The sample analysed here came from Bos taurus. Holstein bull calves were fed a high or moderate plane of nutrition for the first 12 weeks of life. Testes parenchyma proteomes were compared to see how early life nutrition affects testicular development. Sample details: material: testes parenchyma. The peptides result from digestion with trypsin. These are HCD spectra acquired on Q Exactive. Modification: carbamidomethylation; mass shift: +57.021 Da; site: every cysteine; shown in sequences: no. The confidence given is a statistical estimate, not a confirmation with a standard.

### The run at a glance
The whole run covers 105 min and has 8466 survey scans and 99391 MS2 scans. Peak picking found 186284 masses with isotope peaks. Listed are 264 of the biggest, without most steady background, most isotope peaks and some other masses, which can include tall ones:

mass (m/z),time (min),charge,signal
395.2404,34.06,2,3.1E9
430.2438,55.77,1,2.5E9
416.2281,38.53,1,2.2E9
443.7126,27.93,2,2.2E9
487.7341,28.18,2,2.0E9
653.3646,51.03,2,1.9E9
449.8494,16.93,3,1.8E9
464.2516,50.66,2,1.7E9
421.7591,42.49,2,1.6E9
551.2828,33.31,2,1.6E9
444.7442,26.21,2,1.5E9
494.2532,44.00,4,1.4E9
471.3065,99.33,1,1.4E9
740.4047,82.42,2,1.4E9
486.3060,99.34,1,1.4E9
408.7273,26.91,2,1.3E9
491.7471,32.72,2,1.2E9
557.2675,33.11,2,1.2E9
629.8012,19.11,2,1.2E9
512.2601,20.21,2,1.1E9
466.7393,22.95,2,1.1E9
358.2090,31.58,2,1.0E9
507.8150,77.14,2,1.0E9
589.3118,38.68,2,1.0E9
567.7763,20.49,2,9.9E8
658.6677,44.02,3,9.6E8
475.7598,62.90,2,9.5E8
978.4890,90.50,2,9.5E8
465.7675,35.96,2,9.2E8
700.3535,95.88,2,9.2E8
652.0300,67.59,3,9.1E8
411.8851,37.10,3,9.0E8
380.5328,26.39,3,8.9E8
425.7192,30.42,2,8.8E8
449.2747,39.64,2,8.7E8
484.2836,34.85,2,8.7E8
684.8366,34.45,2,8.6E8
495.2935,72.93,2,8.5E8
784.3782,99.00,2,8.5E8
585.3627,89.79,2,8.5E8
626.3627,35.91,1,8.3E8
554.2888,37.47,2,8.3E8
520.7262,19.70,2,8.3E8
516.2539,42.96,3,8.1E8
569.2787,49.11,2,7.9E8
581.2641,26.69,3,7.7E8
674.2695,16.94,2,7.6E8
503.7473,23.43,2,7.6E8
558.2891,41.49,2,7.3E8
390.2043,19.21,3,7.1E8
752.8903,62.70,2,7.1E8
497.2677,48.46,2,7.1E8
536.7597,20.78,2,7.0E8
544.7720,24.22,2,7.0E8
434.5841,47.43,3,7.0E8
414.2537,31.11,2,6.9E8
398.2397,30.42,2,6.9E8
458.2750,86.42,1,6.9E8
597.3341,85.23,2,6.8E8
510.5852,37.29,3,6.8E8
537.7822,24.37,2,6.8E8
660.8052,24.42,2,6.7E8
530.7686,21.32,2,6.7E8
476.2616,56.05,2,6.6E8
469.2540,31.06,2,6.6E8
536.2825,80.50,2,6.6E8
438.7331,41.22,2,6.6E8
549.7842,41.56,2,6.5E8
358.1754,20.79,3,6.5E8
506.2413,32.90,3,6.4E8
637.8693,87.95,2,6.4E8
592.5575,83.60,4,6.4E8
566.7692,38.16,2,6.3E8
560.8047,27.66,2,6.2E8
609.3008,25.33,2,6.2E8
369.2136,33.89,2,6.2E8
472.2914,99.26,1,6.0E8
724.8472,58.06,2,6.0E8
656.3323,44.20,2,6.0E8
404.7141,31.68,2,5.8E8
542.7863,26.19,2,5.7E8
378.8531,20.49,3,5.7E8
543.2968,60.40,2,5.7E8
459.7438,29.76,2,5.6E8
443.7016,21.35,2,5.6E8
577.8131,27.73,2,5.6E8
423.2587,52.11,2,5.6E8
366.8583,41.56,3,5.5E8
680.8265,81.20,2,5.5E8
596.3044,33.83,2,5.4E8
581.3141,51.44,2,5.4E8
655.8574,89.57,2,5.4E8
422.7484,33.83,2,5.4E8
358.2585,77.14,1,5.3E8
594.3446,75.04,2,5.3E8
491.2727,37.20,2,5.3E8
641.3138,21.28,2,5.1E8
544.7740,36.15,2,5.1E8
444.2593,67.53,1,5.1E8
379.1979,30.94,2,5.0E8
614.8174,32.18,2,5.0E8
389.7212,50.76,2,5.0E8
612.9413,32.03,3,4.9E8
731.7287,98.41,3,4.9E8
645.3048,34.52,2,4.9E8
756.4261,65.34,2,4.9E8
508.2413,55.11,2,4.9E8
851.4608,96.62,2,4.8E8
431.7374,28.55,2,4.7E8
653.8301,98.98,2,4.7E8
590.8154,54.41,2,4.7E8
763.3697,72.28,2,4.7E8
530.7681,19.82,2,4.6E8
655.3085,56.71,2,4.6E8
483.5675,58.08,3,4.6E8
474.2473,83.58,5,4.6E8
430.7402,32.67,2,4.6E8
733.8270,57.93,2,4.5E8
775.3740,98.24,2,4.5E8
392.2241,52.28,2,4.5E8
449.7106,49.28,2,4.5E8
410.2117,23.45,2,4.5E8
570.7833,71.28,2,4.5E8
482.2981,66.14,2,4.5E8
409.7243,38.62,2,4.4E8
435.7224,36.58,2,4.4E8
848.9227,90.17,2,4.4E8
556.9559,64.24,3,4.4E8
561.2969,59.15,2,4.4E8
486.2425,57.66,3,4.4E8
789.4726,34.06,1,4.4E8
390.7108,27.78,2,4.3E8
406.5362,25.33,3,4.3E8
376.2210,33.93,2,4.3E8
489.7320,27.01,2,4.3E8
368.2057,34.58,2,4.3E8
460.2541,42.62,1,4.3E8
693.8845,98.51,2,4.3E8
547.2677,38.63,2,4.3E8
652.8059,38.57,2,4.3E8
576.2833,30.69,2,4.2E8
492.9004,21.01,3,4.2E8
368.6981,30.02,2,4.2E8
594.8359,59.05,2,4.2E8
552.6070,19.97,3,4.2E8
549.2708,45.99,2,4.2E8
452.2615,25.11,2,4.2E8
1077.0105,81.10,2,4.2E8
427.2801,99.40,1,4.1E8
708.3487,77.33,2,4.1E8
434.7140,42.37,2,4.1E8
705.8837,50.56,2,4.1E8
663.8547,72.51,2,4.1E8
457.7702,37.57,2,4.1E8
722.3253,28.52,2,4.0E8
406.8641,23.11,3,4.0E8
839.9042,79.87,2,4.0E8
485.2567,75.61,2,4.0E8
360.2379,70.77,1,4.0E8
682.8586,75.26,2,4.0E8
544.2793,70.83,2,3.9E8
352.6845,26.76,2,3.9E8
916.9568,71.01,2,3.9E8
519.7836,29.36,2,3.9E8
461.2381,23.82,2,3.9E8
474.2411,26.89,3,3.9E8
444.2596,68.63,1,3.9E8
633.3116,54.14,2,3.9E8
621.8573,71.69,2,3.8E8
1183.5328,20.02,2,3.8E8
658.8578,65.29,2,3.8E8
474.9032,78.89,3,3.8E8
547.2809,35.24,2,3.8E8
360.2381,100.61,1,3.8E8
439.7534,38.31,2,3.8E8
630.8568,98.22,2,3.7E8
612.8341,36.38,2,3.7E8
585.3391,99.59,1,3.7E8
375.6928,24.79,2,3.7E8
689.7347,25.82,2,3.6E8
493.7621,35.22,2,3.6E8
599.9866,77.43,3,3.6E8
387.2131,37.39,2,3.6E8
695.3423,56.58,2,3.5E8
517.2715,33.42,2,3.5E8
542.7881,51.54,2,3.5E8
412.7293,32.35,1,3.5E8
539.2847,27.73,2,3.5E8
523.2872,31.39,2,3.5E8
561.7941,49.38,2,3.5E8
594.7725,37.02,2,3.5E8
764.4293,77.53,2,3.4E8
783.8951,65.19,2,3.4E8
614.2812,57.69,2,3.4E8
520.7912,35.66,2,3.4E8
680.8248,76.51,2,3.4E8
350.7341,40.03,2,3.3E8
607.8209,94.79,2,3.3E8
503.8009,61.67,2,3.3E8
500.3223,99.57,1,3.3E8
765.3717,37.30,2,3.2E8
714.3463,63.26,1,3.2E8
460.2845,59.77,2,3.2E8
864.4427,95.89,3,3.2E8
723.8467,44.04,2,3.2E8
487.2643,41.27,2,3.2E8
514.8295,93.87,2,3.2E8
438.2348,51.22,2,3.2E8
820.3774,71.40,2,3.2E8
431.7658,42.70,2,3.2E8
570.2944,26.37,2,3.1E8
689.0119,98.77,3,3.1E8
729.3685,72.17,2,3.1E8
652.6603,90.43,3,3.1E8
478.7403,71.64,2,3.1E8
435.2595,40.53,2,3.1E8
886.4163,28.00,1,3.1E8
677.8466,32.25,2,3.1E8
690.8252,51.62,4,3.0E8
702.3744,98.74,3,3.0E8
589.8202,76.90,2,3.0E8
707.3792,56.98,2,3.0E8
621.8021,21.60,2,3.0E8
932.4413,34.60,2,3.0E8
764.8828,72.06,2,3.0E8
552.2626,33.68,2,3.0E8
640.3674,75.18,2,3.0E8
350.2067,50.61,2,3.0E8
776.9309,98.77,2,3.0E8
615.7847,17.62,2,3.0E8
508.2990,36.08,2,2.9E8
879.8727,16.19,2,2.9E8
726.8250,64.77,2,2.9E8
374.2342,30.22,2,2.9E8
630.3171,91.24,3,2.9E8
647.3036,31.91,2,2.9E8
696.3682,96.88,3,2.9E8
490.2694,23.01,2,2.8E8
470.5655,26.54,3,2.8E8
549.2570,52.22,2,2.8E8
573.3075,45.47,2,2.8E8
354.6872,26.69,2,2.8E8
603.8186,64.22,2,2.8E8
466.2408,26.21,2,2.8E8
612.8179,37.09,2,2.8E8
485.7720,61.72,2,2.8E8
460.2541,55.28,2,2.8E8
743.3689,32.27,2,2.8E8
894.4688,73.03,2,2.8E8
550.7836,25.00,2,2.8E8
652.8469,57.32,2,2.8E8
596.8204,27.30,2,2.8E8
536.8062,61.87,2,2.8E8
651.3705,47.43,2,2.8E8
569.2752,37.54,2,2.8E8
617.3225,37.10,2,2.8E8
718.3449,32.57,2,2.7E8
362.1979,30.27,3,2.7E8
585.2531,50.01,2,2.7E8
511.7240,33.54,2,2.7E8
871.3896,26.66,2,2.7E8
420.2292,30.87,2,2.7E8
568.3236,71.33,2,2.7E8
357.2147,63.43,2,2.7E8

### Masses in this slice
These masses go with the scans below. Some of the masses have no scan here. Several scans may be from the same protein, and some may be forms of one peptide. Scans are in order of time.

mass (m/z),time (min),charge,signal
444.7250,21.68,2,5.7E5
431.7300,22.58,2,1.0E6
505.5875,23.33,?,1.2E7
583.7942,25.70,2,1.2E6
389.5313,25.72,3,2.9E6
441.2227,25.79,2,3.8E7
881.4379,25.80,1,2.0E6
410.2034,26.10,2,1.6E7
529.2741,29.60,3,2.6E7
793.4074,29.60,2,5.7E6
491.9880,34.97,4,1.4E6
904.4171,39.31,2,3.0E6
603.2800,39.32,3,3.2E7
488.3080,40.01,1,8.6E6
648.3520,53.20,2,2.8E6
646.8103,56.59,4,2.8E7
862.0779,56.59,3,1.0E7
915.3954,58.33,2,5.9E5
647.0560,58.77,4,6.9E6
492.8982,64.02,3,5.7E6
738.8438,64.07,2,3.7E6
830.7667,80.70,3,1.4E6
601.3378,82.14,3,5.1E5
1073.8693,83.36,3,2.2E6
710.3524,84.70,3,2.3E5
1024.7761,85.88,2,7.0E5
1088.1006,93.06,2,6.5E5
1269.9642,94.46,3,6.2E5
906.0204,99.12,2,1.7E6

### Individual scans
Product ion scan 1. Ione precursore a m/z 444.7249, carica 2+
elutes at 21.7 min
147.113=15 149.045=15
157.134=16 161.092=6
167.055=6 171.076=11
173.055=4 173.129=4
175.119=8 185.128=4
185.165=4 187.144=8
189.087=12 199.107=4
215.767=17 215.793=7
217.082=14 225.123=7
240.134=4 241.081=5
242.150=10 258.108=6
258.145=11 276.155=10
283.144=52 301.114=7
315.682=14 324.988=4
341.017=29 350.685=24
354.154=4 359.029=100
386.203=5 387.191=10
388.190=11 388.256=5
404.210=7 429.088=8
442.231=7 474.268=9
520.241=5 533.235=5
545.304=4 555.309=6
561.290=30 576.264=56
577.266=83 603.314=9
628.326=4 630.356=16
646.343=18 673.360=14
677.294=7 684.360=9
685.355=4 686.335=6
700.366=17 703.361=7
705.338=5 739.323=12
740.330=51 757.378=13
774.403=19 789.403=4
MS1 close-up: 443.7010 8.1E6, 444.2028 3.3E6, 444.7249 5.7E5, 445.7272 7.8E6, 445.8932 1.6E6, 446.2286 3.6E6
Proposed sequence: TSPEGLER (90%)
Source protein: Probable RNA polymerase II nuclear localization protein SLC7A6OS (SLC7A6OS, Q1JQE2)
Labelled peaks:
175.119  y1 +R
474.268  y4 +GLE
603.314  y5 +E
700.366  y6 +P
350.685  y6^2
189.087  b2 +TS
171.076  b2-H2O
161.092  a2
258.145  a3

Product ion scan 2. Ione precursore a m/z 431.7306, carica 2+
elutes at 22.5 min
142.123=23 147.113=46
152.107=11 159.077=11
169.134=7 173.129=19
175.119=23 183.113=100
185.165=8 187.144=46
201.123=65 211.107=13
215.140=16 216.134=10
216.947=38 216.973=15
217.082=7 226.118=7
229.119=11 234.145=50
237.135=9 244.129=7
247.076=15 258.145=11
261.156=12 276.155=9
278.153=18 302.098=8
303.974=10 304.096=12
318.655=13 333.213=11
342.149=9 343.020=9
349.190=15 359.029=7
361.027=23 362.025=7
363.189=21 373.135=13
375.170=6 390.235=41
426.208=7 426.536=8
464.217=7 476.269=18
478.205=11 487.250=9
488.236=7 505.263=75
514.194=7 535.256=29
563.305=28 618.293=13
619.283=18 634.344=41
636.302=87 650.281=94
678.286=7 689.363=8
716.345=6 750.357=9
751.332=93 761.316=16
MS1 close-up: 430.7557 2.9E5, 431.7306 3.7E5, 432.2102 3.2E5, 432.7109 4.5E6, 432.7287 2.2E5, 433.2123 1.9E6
Proposed sequence: EVASLSEK (99%)
Source protein: Family with sequence similarity 114 member A1 (FAM114A1, A0A3Q1NHI6)
Labelled peaks:
147.113  y1 +K
276.155  y2 +E
363.189  y3 +S
476.269  y4 +L
563.305  y5 +S
634.344  y6 +A
229.119  b2 +EV
716.345  b7
258.145  y2-H2O
211.107  b2-H2O
201.123  a2
Likely interfering peptide: LTDADAMK (2+, m/z 432.71): b2 215.140, y2 278.153, y3 349.190, y4 464.217, y5 535.256, y6 650.281, y7 751.332

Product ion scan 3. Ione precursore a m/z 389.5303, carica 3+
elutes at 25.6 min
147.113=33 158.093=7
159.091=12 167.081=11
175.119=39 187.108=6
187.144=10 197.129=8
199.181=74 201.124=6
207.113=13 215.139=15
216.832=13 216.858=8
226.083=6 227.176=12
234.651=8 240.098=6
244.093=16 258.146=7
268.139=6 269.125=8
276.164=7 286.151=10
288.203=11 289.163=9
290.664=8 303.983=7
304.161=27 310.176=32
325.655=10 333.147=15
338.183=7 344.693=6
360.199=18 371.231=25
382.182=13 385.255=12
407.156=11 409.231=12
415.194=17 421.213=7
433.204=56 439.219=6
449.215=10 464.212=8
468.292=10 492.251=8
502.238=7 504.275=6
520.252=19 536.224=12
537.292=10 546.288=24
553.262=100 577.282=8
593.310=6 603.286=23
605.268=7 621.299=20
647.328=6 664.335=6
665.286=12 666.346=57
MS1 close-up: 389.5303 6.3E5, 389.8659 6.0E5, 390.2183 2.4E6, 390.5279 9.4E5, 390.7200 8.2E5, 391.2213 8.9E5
Proposed sequence: ERYATLEER (99%)
Source protein: LDL receptor related protein associated protein 1 (LRPAP1, A0A3Q1MD85)
Labelled peaks:
175.119  y1 +R
304.161  y2 +E
433.204  y3 +E
546.288  y4 +L
286.151  b2 +ER
449.215  b3 +Y
520.252  b4 +A
621.299  b5 +T
158.093  y1-NH3
415.194  y3-H2O
268.139  b2-H2O
269.125  b2-NH3
502.238  b4-H2O
603.286  b5-H2O

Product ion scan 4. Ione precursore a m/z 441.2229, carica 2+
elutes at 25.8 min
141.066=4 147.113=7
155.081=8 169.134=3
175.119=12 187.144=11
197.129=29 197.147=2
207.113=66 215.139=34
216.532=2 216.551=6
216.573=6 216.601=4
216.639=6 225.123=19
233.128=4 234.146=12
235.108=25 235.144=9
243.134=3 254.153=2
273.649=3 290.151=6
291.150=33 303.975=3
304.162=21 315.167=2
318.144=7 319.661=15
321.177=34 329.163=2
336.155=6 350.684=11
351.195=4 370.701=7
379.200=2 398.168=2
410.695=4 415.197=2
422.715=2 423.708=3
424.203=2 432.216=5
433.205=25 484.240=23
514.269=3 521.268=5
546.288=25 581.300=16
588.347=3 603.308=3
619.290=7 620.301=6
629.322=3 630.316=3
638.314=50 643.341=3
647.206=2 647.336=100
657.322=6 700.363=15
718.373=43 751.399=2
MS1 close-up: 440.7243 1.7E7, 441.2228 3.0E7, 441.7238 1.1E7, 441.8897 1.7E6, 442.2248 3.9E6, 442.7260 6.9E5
Compared with scan 3, this peptide measures about 285.14 Da lighter. Recurring here: scan 3's y1, y2, y3 and y4. Shifted by that mass: scan 3's b4 to 235.108 (b2 here), b5 to 336.155 (b3 here).
Proposed sequence: YATLEER (99%)
Source protein: LDL receptor related protein associated protein 1 (LRPAP1, A0A3Q1MD85)
Labelled peaks:
175.119  y1 +R
304.162  y2 +E
433.205  y3 +E
546.288  y4 +L
273.649  y4^2
647.336  y5 +T
718.373  y6 +A
235.108  b2 +YA
336.155  b3 +T
415.197  y3-H2O
629.322  y5-H2O
630.316  y5-NH3
315.167  y5-H2O^2
700.363  y6-H2O
350.684  y6-H2O^2
318.144  b3-H2O
207.113  a2
432.216  prec-H2O^2
187.144  TL-CO internal
197.129  TL-H2O internal
215.139  TL internal
225.123  LE-H2O internal
243.134  LE internal

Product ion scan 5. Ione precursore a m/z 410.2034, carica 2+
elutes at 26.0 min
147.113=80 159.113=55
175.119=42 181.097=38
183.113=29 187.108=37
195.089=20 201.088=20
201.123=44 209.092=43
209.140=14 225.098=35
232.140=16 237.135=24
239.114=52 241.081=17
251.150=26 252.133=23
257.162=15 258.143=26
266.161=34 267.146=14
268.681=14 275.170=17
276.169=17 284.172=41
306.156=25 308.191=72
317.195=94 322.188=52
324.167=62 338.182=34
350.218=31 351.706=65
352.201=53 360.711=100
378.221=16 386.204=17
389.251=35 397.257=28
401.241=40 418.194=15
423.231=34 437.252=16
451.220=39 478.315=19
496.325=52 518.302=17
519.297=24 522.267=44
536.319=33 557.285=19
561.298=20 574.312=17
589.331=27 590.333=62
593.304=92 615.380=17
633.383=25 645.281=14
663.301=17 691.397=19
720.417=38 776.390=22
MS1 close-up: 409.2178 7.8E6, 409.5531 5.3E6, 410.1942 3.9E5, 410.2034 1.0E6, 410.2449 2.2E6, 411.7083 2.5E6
Proposed sequence: EPAAEFR (90%)
Source protein: LDL receptor related protein associated protein 1 (LRPAP1, A0A3Q1MD85)
Labelled peaks:
175.119  y1 +R
322.188  y2 +F
522.267  y4 +AE
593.304  y5 +A
209.092  b2-H2O

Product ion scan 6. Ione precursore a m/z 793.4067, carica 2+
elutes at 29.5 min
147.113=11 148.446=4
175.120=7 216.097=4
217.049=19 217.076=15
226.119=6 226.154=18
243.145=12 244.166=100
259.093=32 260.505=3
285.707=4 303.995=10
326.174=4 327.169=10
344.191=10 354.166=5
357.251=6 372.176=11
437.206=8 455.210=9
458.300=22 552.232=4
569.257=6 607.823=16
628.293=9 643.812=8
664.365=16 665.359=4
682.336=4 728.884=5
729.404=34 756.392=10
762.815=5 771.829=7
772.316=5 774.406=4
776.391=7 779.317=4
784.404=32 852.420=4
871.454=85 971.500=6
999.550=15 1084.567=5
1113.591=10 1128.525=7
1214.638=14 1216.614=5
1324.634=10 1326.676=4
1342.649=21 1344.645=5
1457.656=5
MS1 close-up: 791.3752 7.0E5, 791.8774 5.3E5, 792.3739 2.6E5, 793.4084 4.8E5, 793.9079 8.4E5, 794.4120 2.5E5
Proposed sequence: EEITNKPNSDTLPK (99%)
Source protein: Family with sequence similarity 114 member A1 (FAM114A1, A0A3Q1NHI6)
Labelled peaks:
147.113  y1 +K
244.166  y2 +P
357.251  y3 +L
458.300  y4 +T
774.406  y7 +NSD
871.454  y8 +P
999.550  y9 +K
1113.591  y10 +N
1214.638  y11 +T
607.823  y11^2
664.365  y12^2 +I
728.884  y13^2 +E
259.093  b2 +EE
372.176  b3 +I
1128.525  b10
1342.649  b12 +TL
226.154  y2-H2O
756.392  y7-H2O
354.166  b3-H2O
455.210  b4-H2O
569.257  b5-H2O
1324.634  b12-H2O
784.404  prec-H2O^2
216.097  TN internal
243.145  NK internal
344.191  TNK internal
628.293  PNSDTL internal

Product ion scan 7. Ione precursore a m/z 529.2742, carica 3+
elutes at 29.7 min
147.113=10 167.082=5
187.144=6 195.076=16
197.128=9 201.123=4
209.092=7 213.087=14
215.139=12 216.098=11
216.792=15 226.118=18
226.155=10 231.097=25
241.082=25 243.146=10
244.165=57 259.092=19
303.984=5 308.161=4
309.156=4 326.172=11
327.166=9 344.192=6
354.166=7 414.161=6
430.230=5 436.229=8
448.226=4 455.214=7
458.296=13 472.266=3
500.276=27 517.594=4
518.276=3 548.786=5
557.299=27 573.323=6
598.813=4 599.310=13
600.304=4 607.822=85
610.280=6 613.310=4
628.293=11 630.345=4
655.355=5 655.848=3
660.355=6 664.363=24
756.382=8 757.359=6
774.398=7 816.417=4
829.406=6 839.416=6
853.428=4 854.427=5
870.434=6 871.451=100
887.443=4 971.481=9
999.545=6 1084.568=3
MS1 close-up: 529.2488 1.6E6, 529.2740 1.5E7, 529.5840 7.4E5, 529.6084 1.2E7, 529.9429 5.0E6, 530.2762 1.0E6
The same neutral mass as scan 6, in a different charge state and at about the same time. Shared peaks include scan 6's y1, y2, y4, y7, y8, y9, y11^2 and y12^2.
Proposed sequence: EEITNKPNSDTLPK (99%)
Source protein: Family with sequence similarity 114 member A1 (FAM114A1, A0A3Q1NHI6)
Labelled peaks:
147.113  y1 +K
244.165  y2 +P
458.296  y4 +TL
573.323  y5 +D
660.355  y6 +S
774.398  y7 +N
871.451  y8 +P
436.229  y8^2
999.545  y9 +K
500.276  y9^2
557.299  y10^2 +N
607.822  y11^2 +T
664.363  y12^2 +I
259.092  b2 +EE
226.155  y2-H2O
756.382  y7-H2O
854.427  y8-NH3
548.786  y10-NH3^2
598.813  y11-H2O^2
599.310  y11-NH3^2
655.355  y12-H2O^2
655.848  y12-NH3^2
241.082  b2-H2O
354.166  b3-H2O
455.214  b4-H2O
231.097  a2
187.144  IT-CO internal
197.128  IT-H2O internal
215.139  IT internal
216.098  TN internal
243.146  NK internal
344.192  TNK internal
414.161  PNSD internal
628.293  PNSDTL internal

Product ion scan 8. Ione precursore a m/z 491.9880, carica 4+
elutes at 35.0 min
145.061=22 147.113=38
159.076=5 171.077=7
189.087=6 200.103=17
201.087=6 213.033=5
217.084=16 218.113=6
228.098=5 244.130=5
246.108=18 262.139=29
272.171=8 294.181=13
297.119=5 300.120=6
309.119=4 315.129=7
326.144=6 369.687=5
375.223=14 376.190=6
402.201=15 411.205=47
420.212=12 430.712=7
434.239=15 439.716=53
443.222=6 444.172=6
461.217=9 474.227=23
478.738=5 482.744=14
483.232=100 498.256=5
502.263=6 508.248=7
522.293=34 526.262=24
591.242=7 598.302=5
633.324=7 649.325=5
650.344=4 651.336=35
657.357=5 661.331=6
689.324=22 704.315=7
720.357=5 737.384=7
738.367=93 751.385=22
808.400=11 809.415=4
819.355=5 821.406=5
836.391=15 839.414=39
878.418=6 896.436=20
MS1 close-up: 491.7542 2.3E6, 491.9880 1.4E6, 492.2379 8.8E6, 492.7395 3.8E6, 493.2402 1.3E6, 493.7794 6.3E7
Proposed sequence: RVSHQGYGAETEFTEPR picked at isotope +1 (50%) or PMFGKMYFPDVEFDIK picked at isotope +1 (20%)
Source protein: LDL receptor related protein associated protein 1 (LRPAP1, A0A3Q1MD85), if the peptide is right
Labelled peaks, taking the likeliest candidate:
272.171  y2 +PR
502.263  y4 +TE
649.325  y5 +F
443.222  b8^2
478.738  b9^2 +A

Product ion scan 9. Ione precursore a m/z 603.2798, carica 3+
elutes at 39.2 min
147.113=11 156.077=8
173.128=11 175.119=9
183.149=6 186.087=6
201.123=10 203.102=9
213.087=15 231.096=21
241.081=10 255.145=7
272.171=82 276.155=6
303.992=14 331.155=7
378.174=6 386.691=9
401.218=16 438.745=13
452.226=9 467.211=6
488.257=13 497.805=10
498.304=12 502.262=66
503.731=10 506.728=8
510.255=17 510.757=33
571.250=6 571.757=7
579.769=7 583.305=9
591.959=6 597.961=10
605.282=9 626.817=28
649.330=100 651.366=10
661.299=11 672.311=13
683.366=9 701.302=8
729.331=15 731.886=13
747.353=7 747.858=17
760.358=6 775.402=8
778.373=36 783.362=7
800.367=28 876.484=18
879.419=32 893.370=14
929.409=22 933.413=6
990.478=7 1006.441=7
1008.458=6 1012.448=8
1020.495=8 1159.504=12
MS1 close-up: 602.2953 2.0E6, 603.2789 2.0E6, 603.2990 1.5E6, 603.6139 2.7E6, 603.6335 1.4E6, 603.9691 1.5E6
Proposed sequence: VSHQGYGAETEFTEPR (99%)
Source protein: LDL receptor related protein associated protein 1 (LRPAP1, A0A3Q1MD85)
Labelled peaks:
175.119  y1 +R
272.171  y2 +P
401.218  y3 +E
502.262  y4 +T
649.330  y5 +F
778.373  y6 +E
879.419  y7 +T
1008.458  y8 +E
452.226  b4
672.311  b6 +GY
729.331  b7 +G
800.367  b8 +A
929.409  b9 +E
1159.504  b11 +TE
255.145  y2-NH3
760.358  y6-H2O
1012.448  b10-H2O
506.728  b10-H2O^2
571.250  b11-H2O^2
186.087  QG internal
203.102  ET-CO internal
213.087  ET-H2O internal
231.096  ET internal
571.757  b11-H2O^2 M+1

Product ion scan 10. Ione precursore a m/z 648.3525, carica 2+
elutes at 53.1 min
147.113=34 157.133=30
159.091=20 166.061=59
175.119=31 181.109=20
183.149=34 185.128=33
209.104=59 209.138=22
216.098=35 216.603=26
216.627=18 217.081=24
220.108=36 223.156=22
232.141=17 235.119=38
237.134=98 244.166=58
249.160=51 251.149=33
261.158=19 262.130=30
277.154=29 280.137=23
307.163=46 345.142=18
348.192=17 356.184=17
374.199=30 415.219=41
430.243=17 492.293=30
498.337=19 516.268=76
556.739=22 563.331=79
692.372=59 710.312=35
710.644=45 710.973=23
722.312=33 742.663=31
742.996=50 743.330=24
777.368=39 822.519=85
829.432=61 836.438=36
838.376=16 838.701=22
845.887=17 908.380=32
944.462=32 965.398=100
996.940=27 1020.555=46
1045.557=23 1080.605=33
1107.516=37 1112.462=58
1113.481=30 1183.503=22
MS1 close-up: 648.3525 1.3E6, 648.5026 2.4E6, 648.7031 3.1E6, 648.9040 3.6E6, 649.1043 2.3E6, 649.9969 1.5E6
Proposed sequence: SQEEPVQPLLR (90%)
Source protein: Probable RNA polymerase II nuclear localization protein SLC7A6OS (SLC7A6OS, Q1JQE2)
Labelled peaks:
175.119  y1 +R
498.337  y4 +PLL
822.519  y7 +PVQ
1080.605  y9 +EE
216.098  b2 +SQ
345.142  b3 +E
Likely interfering peptide: VHHAAPLSEAPHDDAHGNFQYDHEAFLGR (5+, m/z 648.50): y2 232.141, b2 237.134, y4 492.293, b5 516.268, y5 563.331, y6 692.372, y7 829.432, y8 944.462, y9 1107.516

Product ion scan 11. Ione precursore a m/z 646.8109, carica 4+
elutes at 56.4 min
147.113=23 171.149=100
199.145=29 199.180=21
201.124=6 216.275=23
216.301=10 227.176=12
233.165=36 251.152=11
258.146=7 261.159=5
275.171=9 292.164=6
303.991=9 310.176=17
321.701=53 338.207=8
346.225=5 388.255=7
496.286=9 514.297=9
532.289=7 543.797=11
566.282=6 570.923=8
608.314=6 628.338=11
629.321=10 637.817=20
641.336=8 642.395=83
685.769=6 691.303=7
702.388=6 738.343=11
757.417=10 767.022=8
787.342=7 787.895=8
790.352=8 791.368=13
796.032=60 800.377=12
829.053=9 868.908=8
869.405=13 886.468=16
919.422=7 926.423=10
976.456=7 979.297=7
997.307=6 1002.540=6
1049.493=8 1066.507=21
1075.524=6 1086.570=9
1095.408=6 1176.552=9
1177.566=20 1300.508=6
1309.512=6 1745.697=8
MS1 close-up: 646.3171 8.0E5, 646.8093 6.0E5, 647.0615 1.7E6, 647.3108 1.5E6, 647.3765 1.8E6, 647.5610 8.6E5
Proposed sequence: VVSSNFVDHGPDDESLEDPRLEK (99%)
Source protein: LDL receptor related protein associated protein 1 (LRPAP1, A0A3Q1MD85)
Labelled peaks:
147.113  y1 +K
642.395  y5
321.701  y5^2
757.417  y6 +D
886.468  y7 +E
1086.570  y9 +SL
543.797  y9^2
608.314  y10^2 +E
800.377  y14^2
868.908  y15^2 +H
926.423  y16^2 +D
1049.493  y18^2 +FV
767.022  y20^3 +SN
796.032  y21^3 +S
829.053  y22^3 +V
199.145  b2 +VV
258.146  y2-H2O
791.368  y14-H2O^2
171.149  a2
201.124  SL internal
496.286  PRLE internal
869.405  y15^2 M+1

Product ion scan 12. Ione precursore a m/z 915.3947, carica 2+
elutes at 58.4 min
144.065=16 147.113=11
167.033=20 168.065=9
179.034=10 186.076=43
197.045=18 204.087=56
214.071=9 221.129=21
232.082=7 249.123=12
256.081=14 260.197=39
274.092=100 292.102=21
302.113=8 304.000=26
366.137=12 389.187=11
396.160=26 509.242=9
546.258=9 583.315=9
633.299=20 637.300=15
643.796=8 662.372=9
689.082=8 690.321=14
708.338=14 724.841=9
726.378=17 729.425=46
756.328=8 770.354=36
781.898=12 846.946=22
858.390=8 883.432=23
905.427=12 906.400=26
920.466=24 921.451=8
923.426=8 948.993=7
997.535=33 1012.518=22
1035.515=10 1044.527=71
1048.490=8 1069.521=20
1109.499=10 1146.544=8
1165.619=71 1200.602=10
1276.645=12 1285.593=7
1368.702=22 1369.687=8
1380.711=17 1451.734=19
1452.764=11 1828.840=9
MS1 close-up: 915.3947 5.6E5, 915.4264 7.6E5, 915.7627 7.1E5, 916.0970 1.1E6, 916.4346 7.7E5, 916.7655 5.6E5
Proposed sequence: DWQDSEWIHSGEAGGR (90%)
Source protein: CD151 antigen (CD151, Q3ZBH3)
Labelled peaks:
546.258  y6
633.299  y7 +S
770.354  y8 +H
883.432  y9 +I
1069.521  y10 +W
1285.593  y12 +SE
302.113  b2 +DW
756.328  y14-NH3^2
906.400  prec-H2O^2

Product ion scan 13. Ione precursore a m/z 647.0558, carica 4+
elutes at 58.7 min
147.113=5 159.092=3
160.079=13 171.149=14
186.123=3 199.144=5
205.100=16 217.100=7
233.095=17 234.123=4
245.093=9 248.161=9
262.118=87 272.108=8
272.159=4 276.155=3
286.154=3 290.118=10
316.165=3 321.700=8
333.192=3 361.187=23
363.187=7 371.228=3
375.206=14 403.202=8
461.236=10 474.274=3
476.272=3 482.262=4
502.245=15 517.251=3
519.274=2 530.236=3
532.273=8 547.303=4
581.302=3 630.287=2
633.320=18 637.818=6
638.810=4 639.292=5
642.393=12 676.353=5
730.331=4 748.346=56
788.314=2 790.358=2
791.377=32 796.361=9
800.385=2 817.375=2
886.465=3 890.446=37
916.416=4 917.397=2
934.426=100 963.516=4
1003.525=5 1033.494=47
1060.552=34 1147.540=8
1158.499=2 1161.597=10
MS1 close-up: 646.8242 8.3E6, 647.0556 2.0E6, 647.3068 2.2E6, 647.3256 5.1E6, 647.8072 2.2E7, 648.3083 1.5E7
Compared with scan 11, the neutral mass is about 0.98 Da heavier. Shared peaks include that scan's b2, y1, y5, y5^2, y7 and y14^2. Moved by the same mass, divided by the ion's charge: that scan's y21^3 to 796.361.
Proposed sequence: VVSSN(+0.98)FVDHGPDDESLEDPRLEK (55%)
Source protein: LDL receptor related protein associated protein 1 (LRPAP1, A0A3Q1MD85), if the peptide is right
Labelled peaks:
147.113  y1 +K
276.155  y2 +E
642.393  y5 +PRL
321.700  y5^2
886.465  y7 +ED
800.385  y14^2
796.361  y21^3
199.144  b2 +VV
371.228  y3-H2O
791.377  y14-H2O^2
171.149  a2

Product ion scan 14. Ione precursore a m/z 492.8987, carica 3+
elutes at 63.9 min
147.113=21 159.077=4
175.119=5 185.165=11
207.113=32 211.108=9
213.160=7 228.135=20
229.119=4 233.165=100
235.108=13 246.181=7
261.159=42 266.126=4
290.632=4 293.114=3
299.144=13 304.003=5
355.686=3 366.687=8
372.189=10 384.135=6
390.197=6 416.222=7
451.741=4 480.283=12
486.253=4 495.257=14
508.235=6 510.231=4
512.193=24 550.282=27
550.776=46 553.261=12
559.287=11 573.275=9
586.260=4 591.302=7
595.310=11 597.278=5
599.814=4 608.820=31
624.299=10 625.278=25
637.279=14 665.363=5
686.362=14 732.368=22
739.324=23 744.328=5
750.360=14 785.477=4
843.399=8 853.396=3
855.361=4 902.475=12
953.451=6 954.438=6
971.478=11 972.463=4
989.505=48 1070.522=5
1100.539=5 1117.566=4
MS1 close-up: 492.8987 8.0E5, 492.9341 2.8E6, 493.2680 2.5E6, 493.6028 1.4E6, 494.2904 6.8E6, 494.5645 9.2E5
Proposed sequence: DMHQILDAYENK (99%)
Source protein: Tryptophan--tRNA ligase, cytoplasmic (WARS1, P17248)
Labelled peaks:
147.113  y1 +K
261.159  y2 +N
390.197  y3 +E
553.261  y4 +Y
624.299  y5 +A
739.324  y6 +D
384.135  b3 +DMH
512.193  b4 +Q
625.278  b5 +I
853.396  b7 +LD
372.189  y3-H2O
597.278  a5
Likely interfering peptide: FLVQSGIHDSFVK (3+, m/z 492.93): y2 246.181, y4 480.283, y5 595.310, y6 732.368, y8 902.475, y9 989.505, y10 1117.566

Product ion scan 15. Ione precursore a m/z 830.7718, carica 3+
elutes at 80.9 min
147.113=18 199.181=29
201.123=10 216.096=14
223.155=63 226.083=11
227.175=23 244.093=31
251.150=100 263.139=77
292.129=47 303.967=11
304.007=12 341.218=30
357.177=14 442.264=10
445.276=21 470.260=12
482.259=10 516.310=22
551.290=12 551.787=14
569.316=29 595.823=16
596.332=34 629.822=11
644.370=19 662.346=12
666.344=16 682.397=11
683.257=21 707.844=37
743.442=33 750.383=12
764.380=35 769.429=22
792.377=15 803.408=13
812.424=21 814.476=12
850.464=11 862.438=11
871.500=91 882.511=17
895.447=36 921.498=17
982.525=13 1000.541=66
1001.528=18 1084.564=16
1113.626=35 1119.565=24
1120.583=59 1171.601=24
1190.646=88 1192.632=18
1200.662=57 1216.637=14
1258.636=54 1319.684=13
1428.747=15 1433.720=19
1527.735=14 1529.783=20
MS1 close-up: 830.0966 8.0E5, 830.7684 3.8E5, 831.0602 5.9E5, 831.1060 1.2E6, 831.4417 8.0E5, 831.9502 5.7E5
Proposed sequence: HLPDQLASVTGISSSDLSLGHVTR (99%)
Source protein: Sedoheptulokinase (CARKL, Q1JPE3)
Labelled peaks:
569.316  y5
682.397  y6 +L
769.429  y7 +S
882.511  y8 +L
1084.564  y10 +SD
1171.601  y11 +S
1258.636  y12 +S
629.822  y12^2
1428.747  y14 +GI
1529.783  y15 +T
1120.583  y22^2
251.150  b2 +HL
862.438  b8
1119.565  b11 +VTG
1319.684  b13 +IS
551.290  b11-H2O^2
223.155  a2
357.177  DQL internal
551.787  b11-H2O^2 M+1

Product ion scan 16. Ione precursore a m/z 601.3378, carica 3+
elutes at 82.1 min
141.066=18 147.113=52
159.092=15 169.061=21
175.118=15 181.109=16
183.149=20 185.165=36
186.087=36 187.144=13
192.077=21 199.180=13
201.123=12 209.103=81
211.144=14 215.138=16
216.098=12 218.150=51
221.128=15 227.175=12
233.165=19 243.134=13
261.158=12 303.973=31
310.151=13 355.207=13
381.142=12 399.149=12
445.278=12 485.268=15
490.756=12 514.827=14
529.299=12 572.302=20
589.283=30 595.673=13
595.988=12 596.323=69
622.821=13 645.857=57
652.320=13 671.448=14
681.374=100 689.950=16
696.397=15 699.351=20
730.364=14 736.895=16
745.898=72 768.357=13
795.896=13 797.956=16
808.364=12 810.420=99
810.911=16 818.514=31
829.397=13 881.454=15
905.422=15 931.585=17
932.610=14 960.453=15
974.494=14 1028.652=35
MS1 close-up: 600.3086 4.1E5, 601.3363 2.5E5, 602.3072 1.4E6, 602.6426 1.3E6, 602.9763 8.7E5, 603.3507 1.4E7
Proposed sequence: AHTTPEHPLFLLLNAK (99%)
Source protein: Disco interacting A (DIP2A, A0A3Q1MEE5)
Labelled peaks:
147.113  y1 +K
218.150  y2 +A
445.278  y4 +LN
671.448  y6 +LL
818.514  y7 +F
931.585  y8 +L
1028.652  y9 +P
514.827  y9^2
696.397  y12^2 +PEH
209.103  b2 +AH
310.151  b3 +T
622.821  b11^2
201.123  y2-NH3
181.109  a2

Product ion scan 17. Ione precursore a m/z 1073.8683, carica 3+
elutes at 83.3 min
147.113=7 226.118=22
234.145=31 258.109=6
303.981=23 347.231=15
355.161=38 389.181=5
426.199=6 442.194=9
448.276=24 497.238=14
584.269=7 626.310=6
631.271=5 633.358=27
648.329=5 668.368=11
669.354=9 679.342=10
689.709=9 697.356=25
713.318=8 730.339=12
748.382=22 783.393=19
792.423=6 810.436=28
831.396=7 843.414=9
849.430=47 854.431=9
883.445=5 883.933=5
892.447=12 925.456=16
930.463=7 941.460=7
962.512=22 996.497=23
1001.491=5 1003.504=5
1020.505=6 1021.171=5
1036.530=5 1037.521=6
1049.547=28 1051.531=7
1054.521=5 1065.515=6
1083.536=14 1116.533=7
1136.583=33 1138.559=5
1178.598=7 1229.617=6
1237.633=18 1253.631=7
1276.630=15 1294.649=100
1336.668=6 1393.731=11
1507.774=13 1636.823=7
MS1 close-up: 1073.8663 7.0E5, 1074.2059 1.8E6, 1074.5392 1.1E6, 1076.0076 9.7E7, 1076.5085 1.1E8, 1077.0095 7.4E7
Proposed sequence: AAPQESLLDASLGTTQENVGTSSLTDGQTLSK (99%)
Source protein: Long-chain-fatty-acid--CoA ligase ACSBG1 (ACSBG1, Q2KHW5)
Labelled peaks:
147.113  y1 +K
234.145  y2 +S
347.231  y3 +L
448.276  y4 +T
633.358  y6 +GQ
748.382  y7 +D
849.430  y8 +T
962.512  y9 +L
1049.547  y10 +S
1136.583  y11 +S
1237.633  y12 +T
1294.649  y13 +G
1393.731  y14 +V
1507.774  y15 +N
1636.823  y16 +E
497.238  b5
584.269  b6 +S
697.356  b7 +L
810.436  b8 +L
925.456  b9 +D
996.497  b10 +A
1083.536  b11 +S
1253.631  b13 +LG
1276.630  y13-H2O
1003.504  y20-H2O^2
679.342  b7-H2O
792.423  b8-H2O
1065.515  b11-H2O
1178.598  b12-H2O
1336.668  b14-H2O
669.354  a7
226.118  PQ internal
258.109  QE internal
355.161  PQE internal
426.199  APQE internal
442.194  PQES internal

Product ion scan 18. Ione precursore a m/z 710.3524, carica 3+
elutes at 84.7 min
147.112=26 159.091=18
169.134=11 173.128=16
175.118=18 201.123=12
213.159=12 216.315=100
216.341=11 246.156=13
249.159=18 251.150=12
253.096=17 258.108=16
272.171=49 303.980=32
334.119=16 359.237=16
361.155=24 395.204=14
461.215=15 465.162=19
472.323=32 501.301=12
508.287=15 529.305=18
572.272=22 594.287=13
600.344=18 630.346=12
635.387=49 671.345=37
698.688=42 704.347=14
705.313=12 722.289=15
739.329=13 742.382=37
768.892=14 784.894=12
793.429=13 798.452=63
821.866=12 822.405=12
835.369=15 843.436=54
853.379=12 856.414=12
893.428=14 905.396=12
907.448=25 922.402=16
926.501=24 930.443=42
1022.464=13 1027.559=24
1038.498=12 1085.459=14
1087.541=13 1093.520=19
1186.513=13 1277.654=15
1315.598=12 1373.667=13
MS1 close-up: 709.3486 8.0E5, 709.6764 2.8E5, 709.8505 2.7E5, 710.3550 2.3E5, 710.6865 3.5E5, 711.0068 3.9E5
Proposed sequence: QGTWEHISYTQYYLLAR (99%)
Source protein: Long-chain-fatty-acid--CoA ligase ACSBG1 (ACSBG1, Q2KHW5)
Labelled peaks:
175.118  y1 +R
246.156  y2 +A
359.237  y3 +L
472.323  y4 +L
635.387  y5 +Y
798.452  y6 +Y
926.501  y7 +Q
1027.559  y8 +T
1277.654  y10 +SY
722.289  b6-NH3
361.155  b6-H2O^2
835.369  b7-NH3
922.402  b8-NH3
461.215  b8-H2O^2
1085.459  b9-NH3
1186.513  b10-NH3
704.347  prec-H2O^3
159.091  immonium W
Likely interfering peptide: DELHVVEAEAMNYEGSPIK (3+, m/z 711.01): y1 147.112, y5 501.301, b5 594.287, y6 630.346, y8 907.448, y9 1038.498, b10 1093.520

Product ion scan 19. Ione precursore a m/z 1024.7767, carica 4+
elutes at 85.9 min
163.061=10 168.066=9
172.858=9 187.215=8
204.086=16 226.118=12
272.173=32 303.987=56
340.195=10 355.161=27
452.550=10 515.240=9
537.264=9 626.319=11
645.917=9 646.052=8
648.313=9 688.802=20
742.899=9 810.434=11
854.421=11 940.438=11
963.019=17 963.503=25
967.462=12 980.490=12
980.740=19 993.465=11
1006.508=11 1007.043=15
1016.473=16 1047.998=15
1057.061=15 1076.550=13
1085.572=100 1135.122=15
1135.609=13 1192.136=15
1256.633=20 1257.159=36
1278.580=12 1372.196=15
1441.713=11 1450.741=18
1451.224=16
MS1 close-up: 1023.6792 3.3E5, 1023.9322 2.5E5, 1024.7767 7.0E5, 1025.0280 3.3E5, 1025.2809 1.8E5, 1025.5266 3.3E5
Proposed sequence: AAPQESLLDASLGTTQENVGTSSLTDGQTLSKEPLSHALK picked at isotope +1 (60%)
Source protein: Long-chain-fatty-acid--CoA ligase ACSBG1 (ACSBG1, Q2KHW5), if the peptide is right
Labelled peaks:
963.019  y18^2
1057.061  y20^2 +TS
1085.572  y21^2 +G
1192.136  y23^2 +NV
1256.633  y24^2 +E
810.434  b8
1441.713  y28-NH3^2
355.161  PQE internal

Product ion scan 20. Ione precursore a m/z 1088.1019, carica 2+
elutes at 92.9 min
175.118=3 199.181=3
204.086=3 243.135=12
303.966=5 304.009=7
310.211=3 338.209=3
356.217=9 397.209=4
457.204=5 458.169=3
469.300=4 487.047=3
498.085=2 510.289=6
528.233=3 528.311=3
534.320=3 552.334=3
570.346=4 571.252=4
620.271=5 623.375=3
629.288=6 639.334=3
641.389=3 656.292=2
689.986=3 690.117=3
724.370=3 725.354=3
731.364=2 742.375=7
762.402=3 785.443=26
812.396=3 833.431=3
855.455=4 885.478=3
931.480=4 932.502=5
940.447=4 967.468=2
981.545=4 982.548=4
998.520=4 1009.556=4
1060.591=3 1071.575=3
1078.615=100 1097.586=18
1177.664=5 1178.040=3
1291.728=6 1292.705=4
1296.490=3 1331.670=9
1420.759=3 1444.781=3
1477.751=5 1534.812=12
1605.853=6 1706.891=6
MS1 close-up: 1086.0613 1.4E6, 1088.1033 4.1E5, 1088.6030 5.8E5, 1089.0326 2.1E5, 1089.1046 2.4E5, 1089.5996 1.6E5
Proposed sequence: ELIITAGGENVPPVPIEEAVK (99%)
Source protein: Long-chain-fatty-acid--CoA ligase ACSBG1 (ACSBG1, Q2KHW5)
Labelled peaks:
785.443  y7
981.545  y9 +PV
1078.615  y10 +P
1177.664  y11 +V
1291.728  y12 +N
1420.759  y13 +E
1534.812  y15 +GG
1605.853  y16 +A
1706.891  y17 +T
243.135  b2 +EL
356.217  b3 +I
469.300  b4 +I
570.346  b5 +T
641.389  b6 +A
998.520  b10
1097.586  b11 +V
1060.591  y10-H2O
338.209  b3-H2O
552.334  b5-H2O
623.375  b6-H2O
310.211  VPI internal
639.334  PIEEAV internal
982.548  y9 M+1

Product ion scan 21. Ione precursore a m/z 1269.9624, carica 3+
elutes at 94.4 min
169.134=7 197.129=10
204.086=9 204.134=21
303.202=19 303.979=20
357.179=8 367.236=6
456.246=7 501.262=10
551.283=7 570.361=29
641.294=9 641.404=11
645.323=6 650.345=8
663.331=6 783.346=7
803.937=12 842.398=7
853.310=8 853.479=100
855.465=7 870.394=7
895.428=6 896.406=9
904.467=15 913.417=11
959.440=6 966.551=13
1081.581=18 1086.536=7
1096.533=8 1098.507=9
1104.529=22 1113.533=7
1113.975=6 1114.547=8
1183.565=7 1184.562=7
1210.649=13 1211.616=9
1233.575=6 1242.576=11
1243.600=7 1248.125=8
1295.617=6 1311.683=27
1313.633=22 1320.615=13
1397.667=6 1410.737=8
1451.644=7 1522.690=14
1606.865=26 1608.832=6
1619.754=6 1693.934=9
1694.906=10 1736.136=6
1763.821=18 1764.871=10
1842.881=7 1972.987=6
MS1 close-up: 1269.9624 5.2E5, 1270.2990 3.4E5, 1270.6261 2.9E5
Proposed sequence: ENLVGAEEASLEAPEVSSTEASPVVTEDIPDAPAVVGK picked at isotope +1 (99%)
Source protein: Protein MGARP (MGARP, A6QLZ1)
Labelled peaks:
204.134  y2 +GK
303.202  y3 +V
570.361  y6 +PAV
641.404  y7 +A
853.479  y9 +PD
966.551  y10 +I
1081.581  y11 +D
1210.649  y12 +E
1311.683  y13 +T
1410.737  y14 +V
1606.865  y16 +PV
803.937  y16^2
1693.934  y17 +S
357.179  b3 +ENL
456.246  b4 +V
842.398  b8
913.417  b9 +A
1113.533  b11 +SL
1242.576  b12 +E
1313.633  b13 +A
895.428  b9-H2O
896.406  b9-NH3
1096.533  b11-NH3
1295.617  b13-H2O
1522.690  b15-NH3
169.134  PV-CO internal
197.129  PV internal
367.236  PAVV internal
551.283  PDAPAV internal

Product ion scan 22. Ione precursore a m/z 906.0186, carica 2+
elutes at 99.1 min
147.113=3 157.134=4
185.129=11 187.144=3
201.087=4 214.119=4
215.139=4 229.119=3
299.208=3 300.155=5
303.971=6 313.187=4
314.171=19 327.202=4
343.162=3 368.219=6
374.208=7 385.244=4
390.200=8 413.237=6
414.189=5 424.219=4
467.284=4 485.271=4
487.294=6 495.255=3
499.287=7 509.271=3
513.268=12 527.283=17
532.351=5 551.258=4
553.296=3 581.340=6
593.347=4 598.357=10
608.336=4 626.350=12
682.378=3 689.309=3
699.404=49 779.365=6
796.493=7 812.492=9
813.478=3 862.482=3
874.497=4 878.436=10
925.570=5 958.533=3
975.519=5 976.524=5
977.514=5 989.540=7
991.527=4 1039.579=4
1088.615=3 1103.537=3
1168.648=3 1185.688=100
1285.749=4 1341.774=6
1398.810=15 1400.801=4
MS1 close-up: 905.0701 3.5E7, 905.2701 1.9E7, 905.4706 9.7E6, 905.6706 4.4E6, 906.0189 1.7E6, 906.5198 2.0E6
Proposed sequence: IAEVGGVPYLLPLVNEK (99%)
Source protein: Ester hydrolase C11orf54 homolog (Q2HJH3)
Labelled peaks:
147.113  y1 +K
390.200  y3 +NE
699.404  y6 +PLV
812.492  y7 +L
925.570  y8 +L
1185.688  y10 +PY
593.347  y10^2
1341.774  y12 +GV
1398.810  y13 +G
185.129  b2 +IA
314.171  b3 +E
413.237  b4 +V
527.283  b6 +GG
626.350  b7 +V
682.378  y6-NH3
509.271  b6-H2O
608.336  b7-H2O
157.134  a2
385.244  a4
499.287  a6
598.357  a7
201.087  AE internal
214.119  VN internal
229.119  EV internal
300.155  AEV internal
313.187  VGGV internal
327.202  LVN internal
343.162  VNE internal
374.208  PYL internal
487.294  PYLL internal
553.296  PLVNE internal

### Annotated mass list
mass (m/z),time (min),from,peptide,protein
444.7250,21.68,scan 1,TSPEGLER,SLC7A6OS
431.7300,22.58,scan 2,EVASLSEK,FAM114A1
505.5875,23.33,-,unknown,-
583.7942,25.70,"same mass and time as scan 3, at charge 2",ERYATLEER,LRPAP1
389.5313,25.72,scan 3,ERYATLEER,LRPAP1
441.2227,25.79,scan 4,YATLEER,LRPAP1
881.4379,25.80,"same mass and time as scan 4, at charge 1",YATLEER,LRPAP1
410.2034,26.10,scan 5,EPAAEFR,LRPAP1
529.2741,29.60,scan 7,EEITNKPNSDTLPK,FAM114A1
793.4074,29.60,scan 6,EEITNKPNSDTLPK,FAM114A1
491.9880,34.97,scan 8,RVSHQGYGAETEFTEPR picked at isotope +1 (only a guess),"LRPAP1, if the peptide is right"
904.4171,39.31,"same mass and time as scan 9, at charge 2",VSHQGYGAETEFTEPR,LRPAP1
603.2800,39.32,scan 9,VSHQGYGAETEFTEPR,LRPAP1
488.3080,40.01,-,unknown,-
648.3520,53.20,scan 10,SQEEPVQPLLR,SLC7A6OS
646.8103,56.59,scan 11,VVSSNFVDHGPDDESLEDPRLEK,LRPAP1
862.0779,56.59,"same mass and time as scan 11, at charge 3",VVSSNFVDHGPDDESLEDPRLEK,LRPAP1
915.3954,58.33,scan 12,DWQDSEWIHSGEAGGR,CD151
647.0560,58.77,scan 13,VVSSN(+0.98)FVDHGPDDESLEDPRLEK (uncertain),"LRPAP1, if the peptide is right"
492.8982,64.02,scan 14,DMHQILDAYENK,WARS1
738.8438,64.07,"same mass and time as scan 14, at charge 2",DMHQILDAYENK,WARS1
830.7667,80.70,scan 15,HLPDQLASVTGISSSDLSLGHVTR,CARKL
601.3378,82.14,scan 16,AHTTPEHPLFLLLNAK,DIP2A
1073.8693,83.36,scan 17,AAPQESLLDASLGTTQENVGTSSLTDGQTLSK,ACSBG1
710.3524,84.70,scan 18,QGTWEHISYTQYYLLAR,ACSBG1
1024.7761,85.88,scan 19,AAPQESLLDASLGTTQENVGTSSLTDGQTLSKEPLSHALK picked at isotope +1 (uncertain),"ACSBG1, if the peptide is right"
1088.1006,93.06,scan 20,ELIITAGGENVPPVPIEEAVK,ACSBG1
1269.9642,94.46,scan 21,ENLVGAEEASLEAPEVSSTEASPVVTEDIPDAPAVVGK picked at isotope +1,MGARP
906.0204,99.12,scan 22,IAEVGGVPYLLPLVNEK,Ester hydrolase C11orf54 homolog (Q2HJH3)

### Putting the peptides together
- Scans 1 and 10: 2 peptides of Probable RNA polymerase II nuclear localization protein SLC7A6OS (SLC7A6OS, Q1JQE2). These scans cover residues 42-49 and 64-74 of its 307 residues.
- Scans 2, 6 and 7: 2 peptides of Family with sequence similarity 114 member A1 (FAM114A1, A0A3Q1NHI6). These scans cover residues 73-86 and 554-561 of its 621 residues.
- Scans 3, 4, 5, 9 and 11: 5 peptides of LDL receptor related protein associated protein 1 (LRPAP1, A0A3Q1MD85). These scans cover residues 53-59, 136-158, 251-266 and 332-340 of its 367 residues. Scans 8 and 13 may belong here too.
- Scans 17, 18 and 20: 3 peptides of Long-chain-fatty-acid--CoA ligase ACSBG1 (ACSBG1, Q2KHW5). These scans cover residues 6-37, 110-126 and 551-571 of its 726 residues. Scan 19 may belong here too.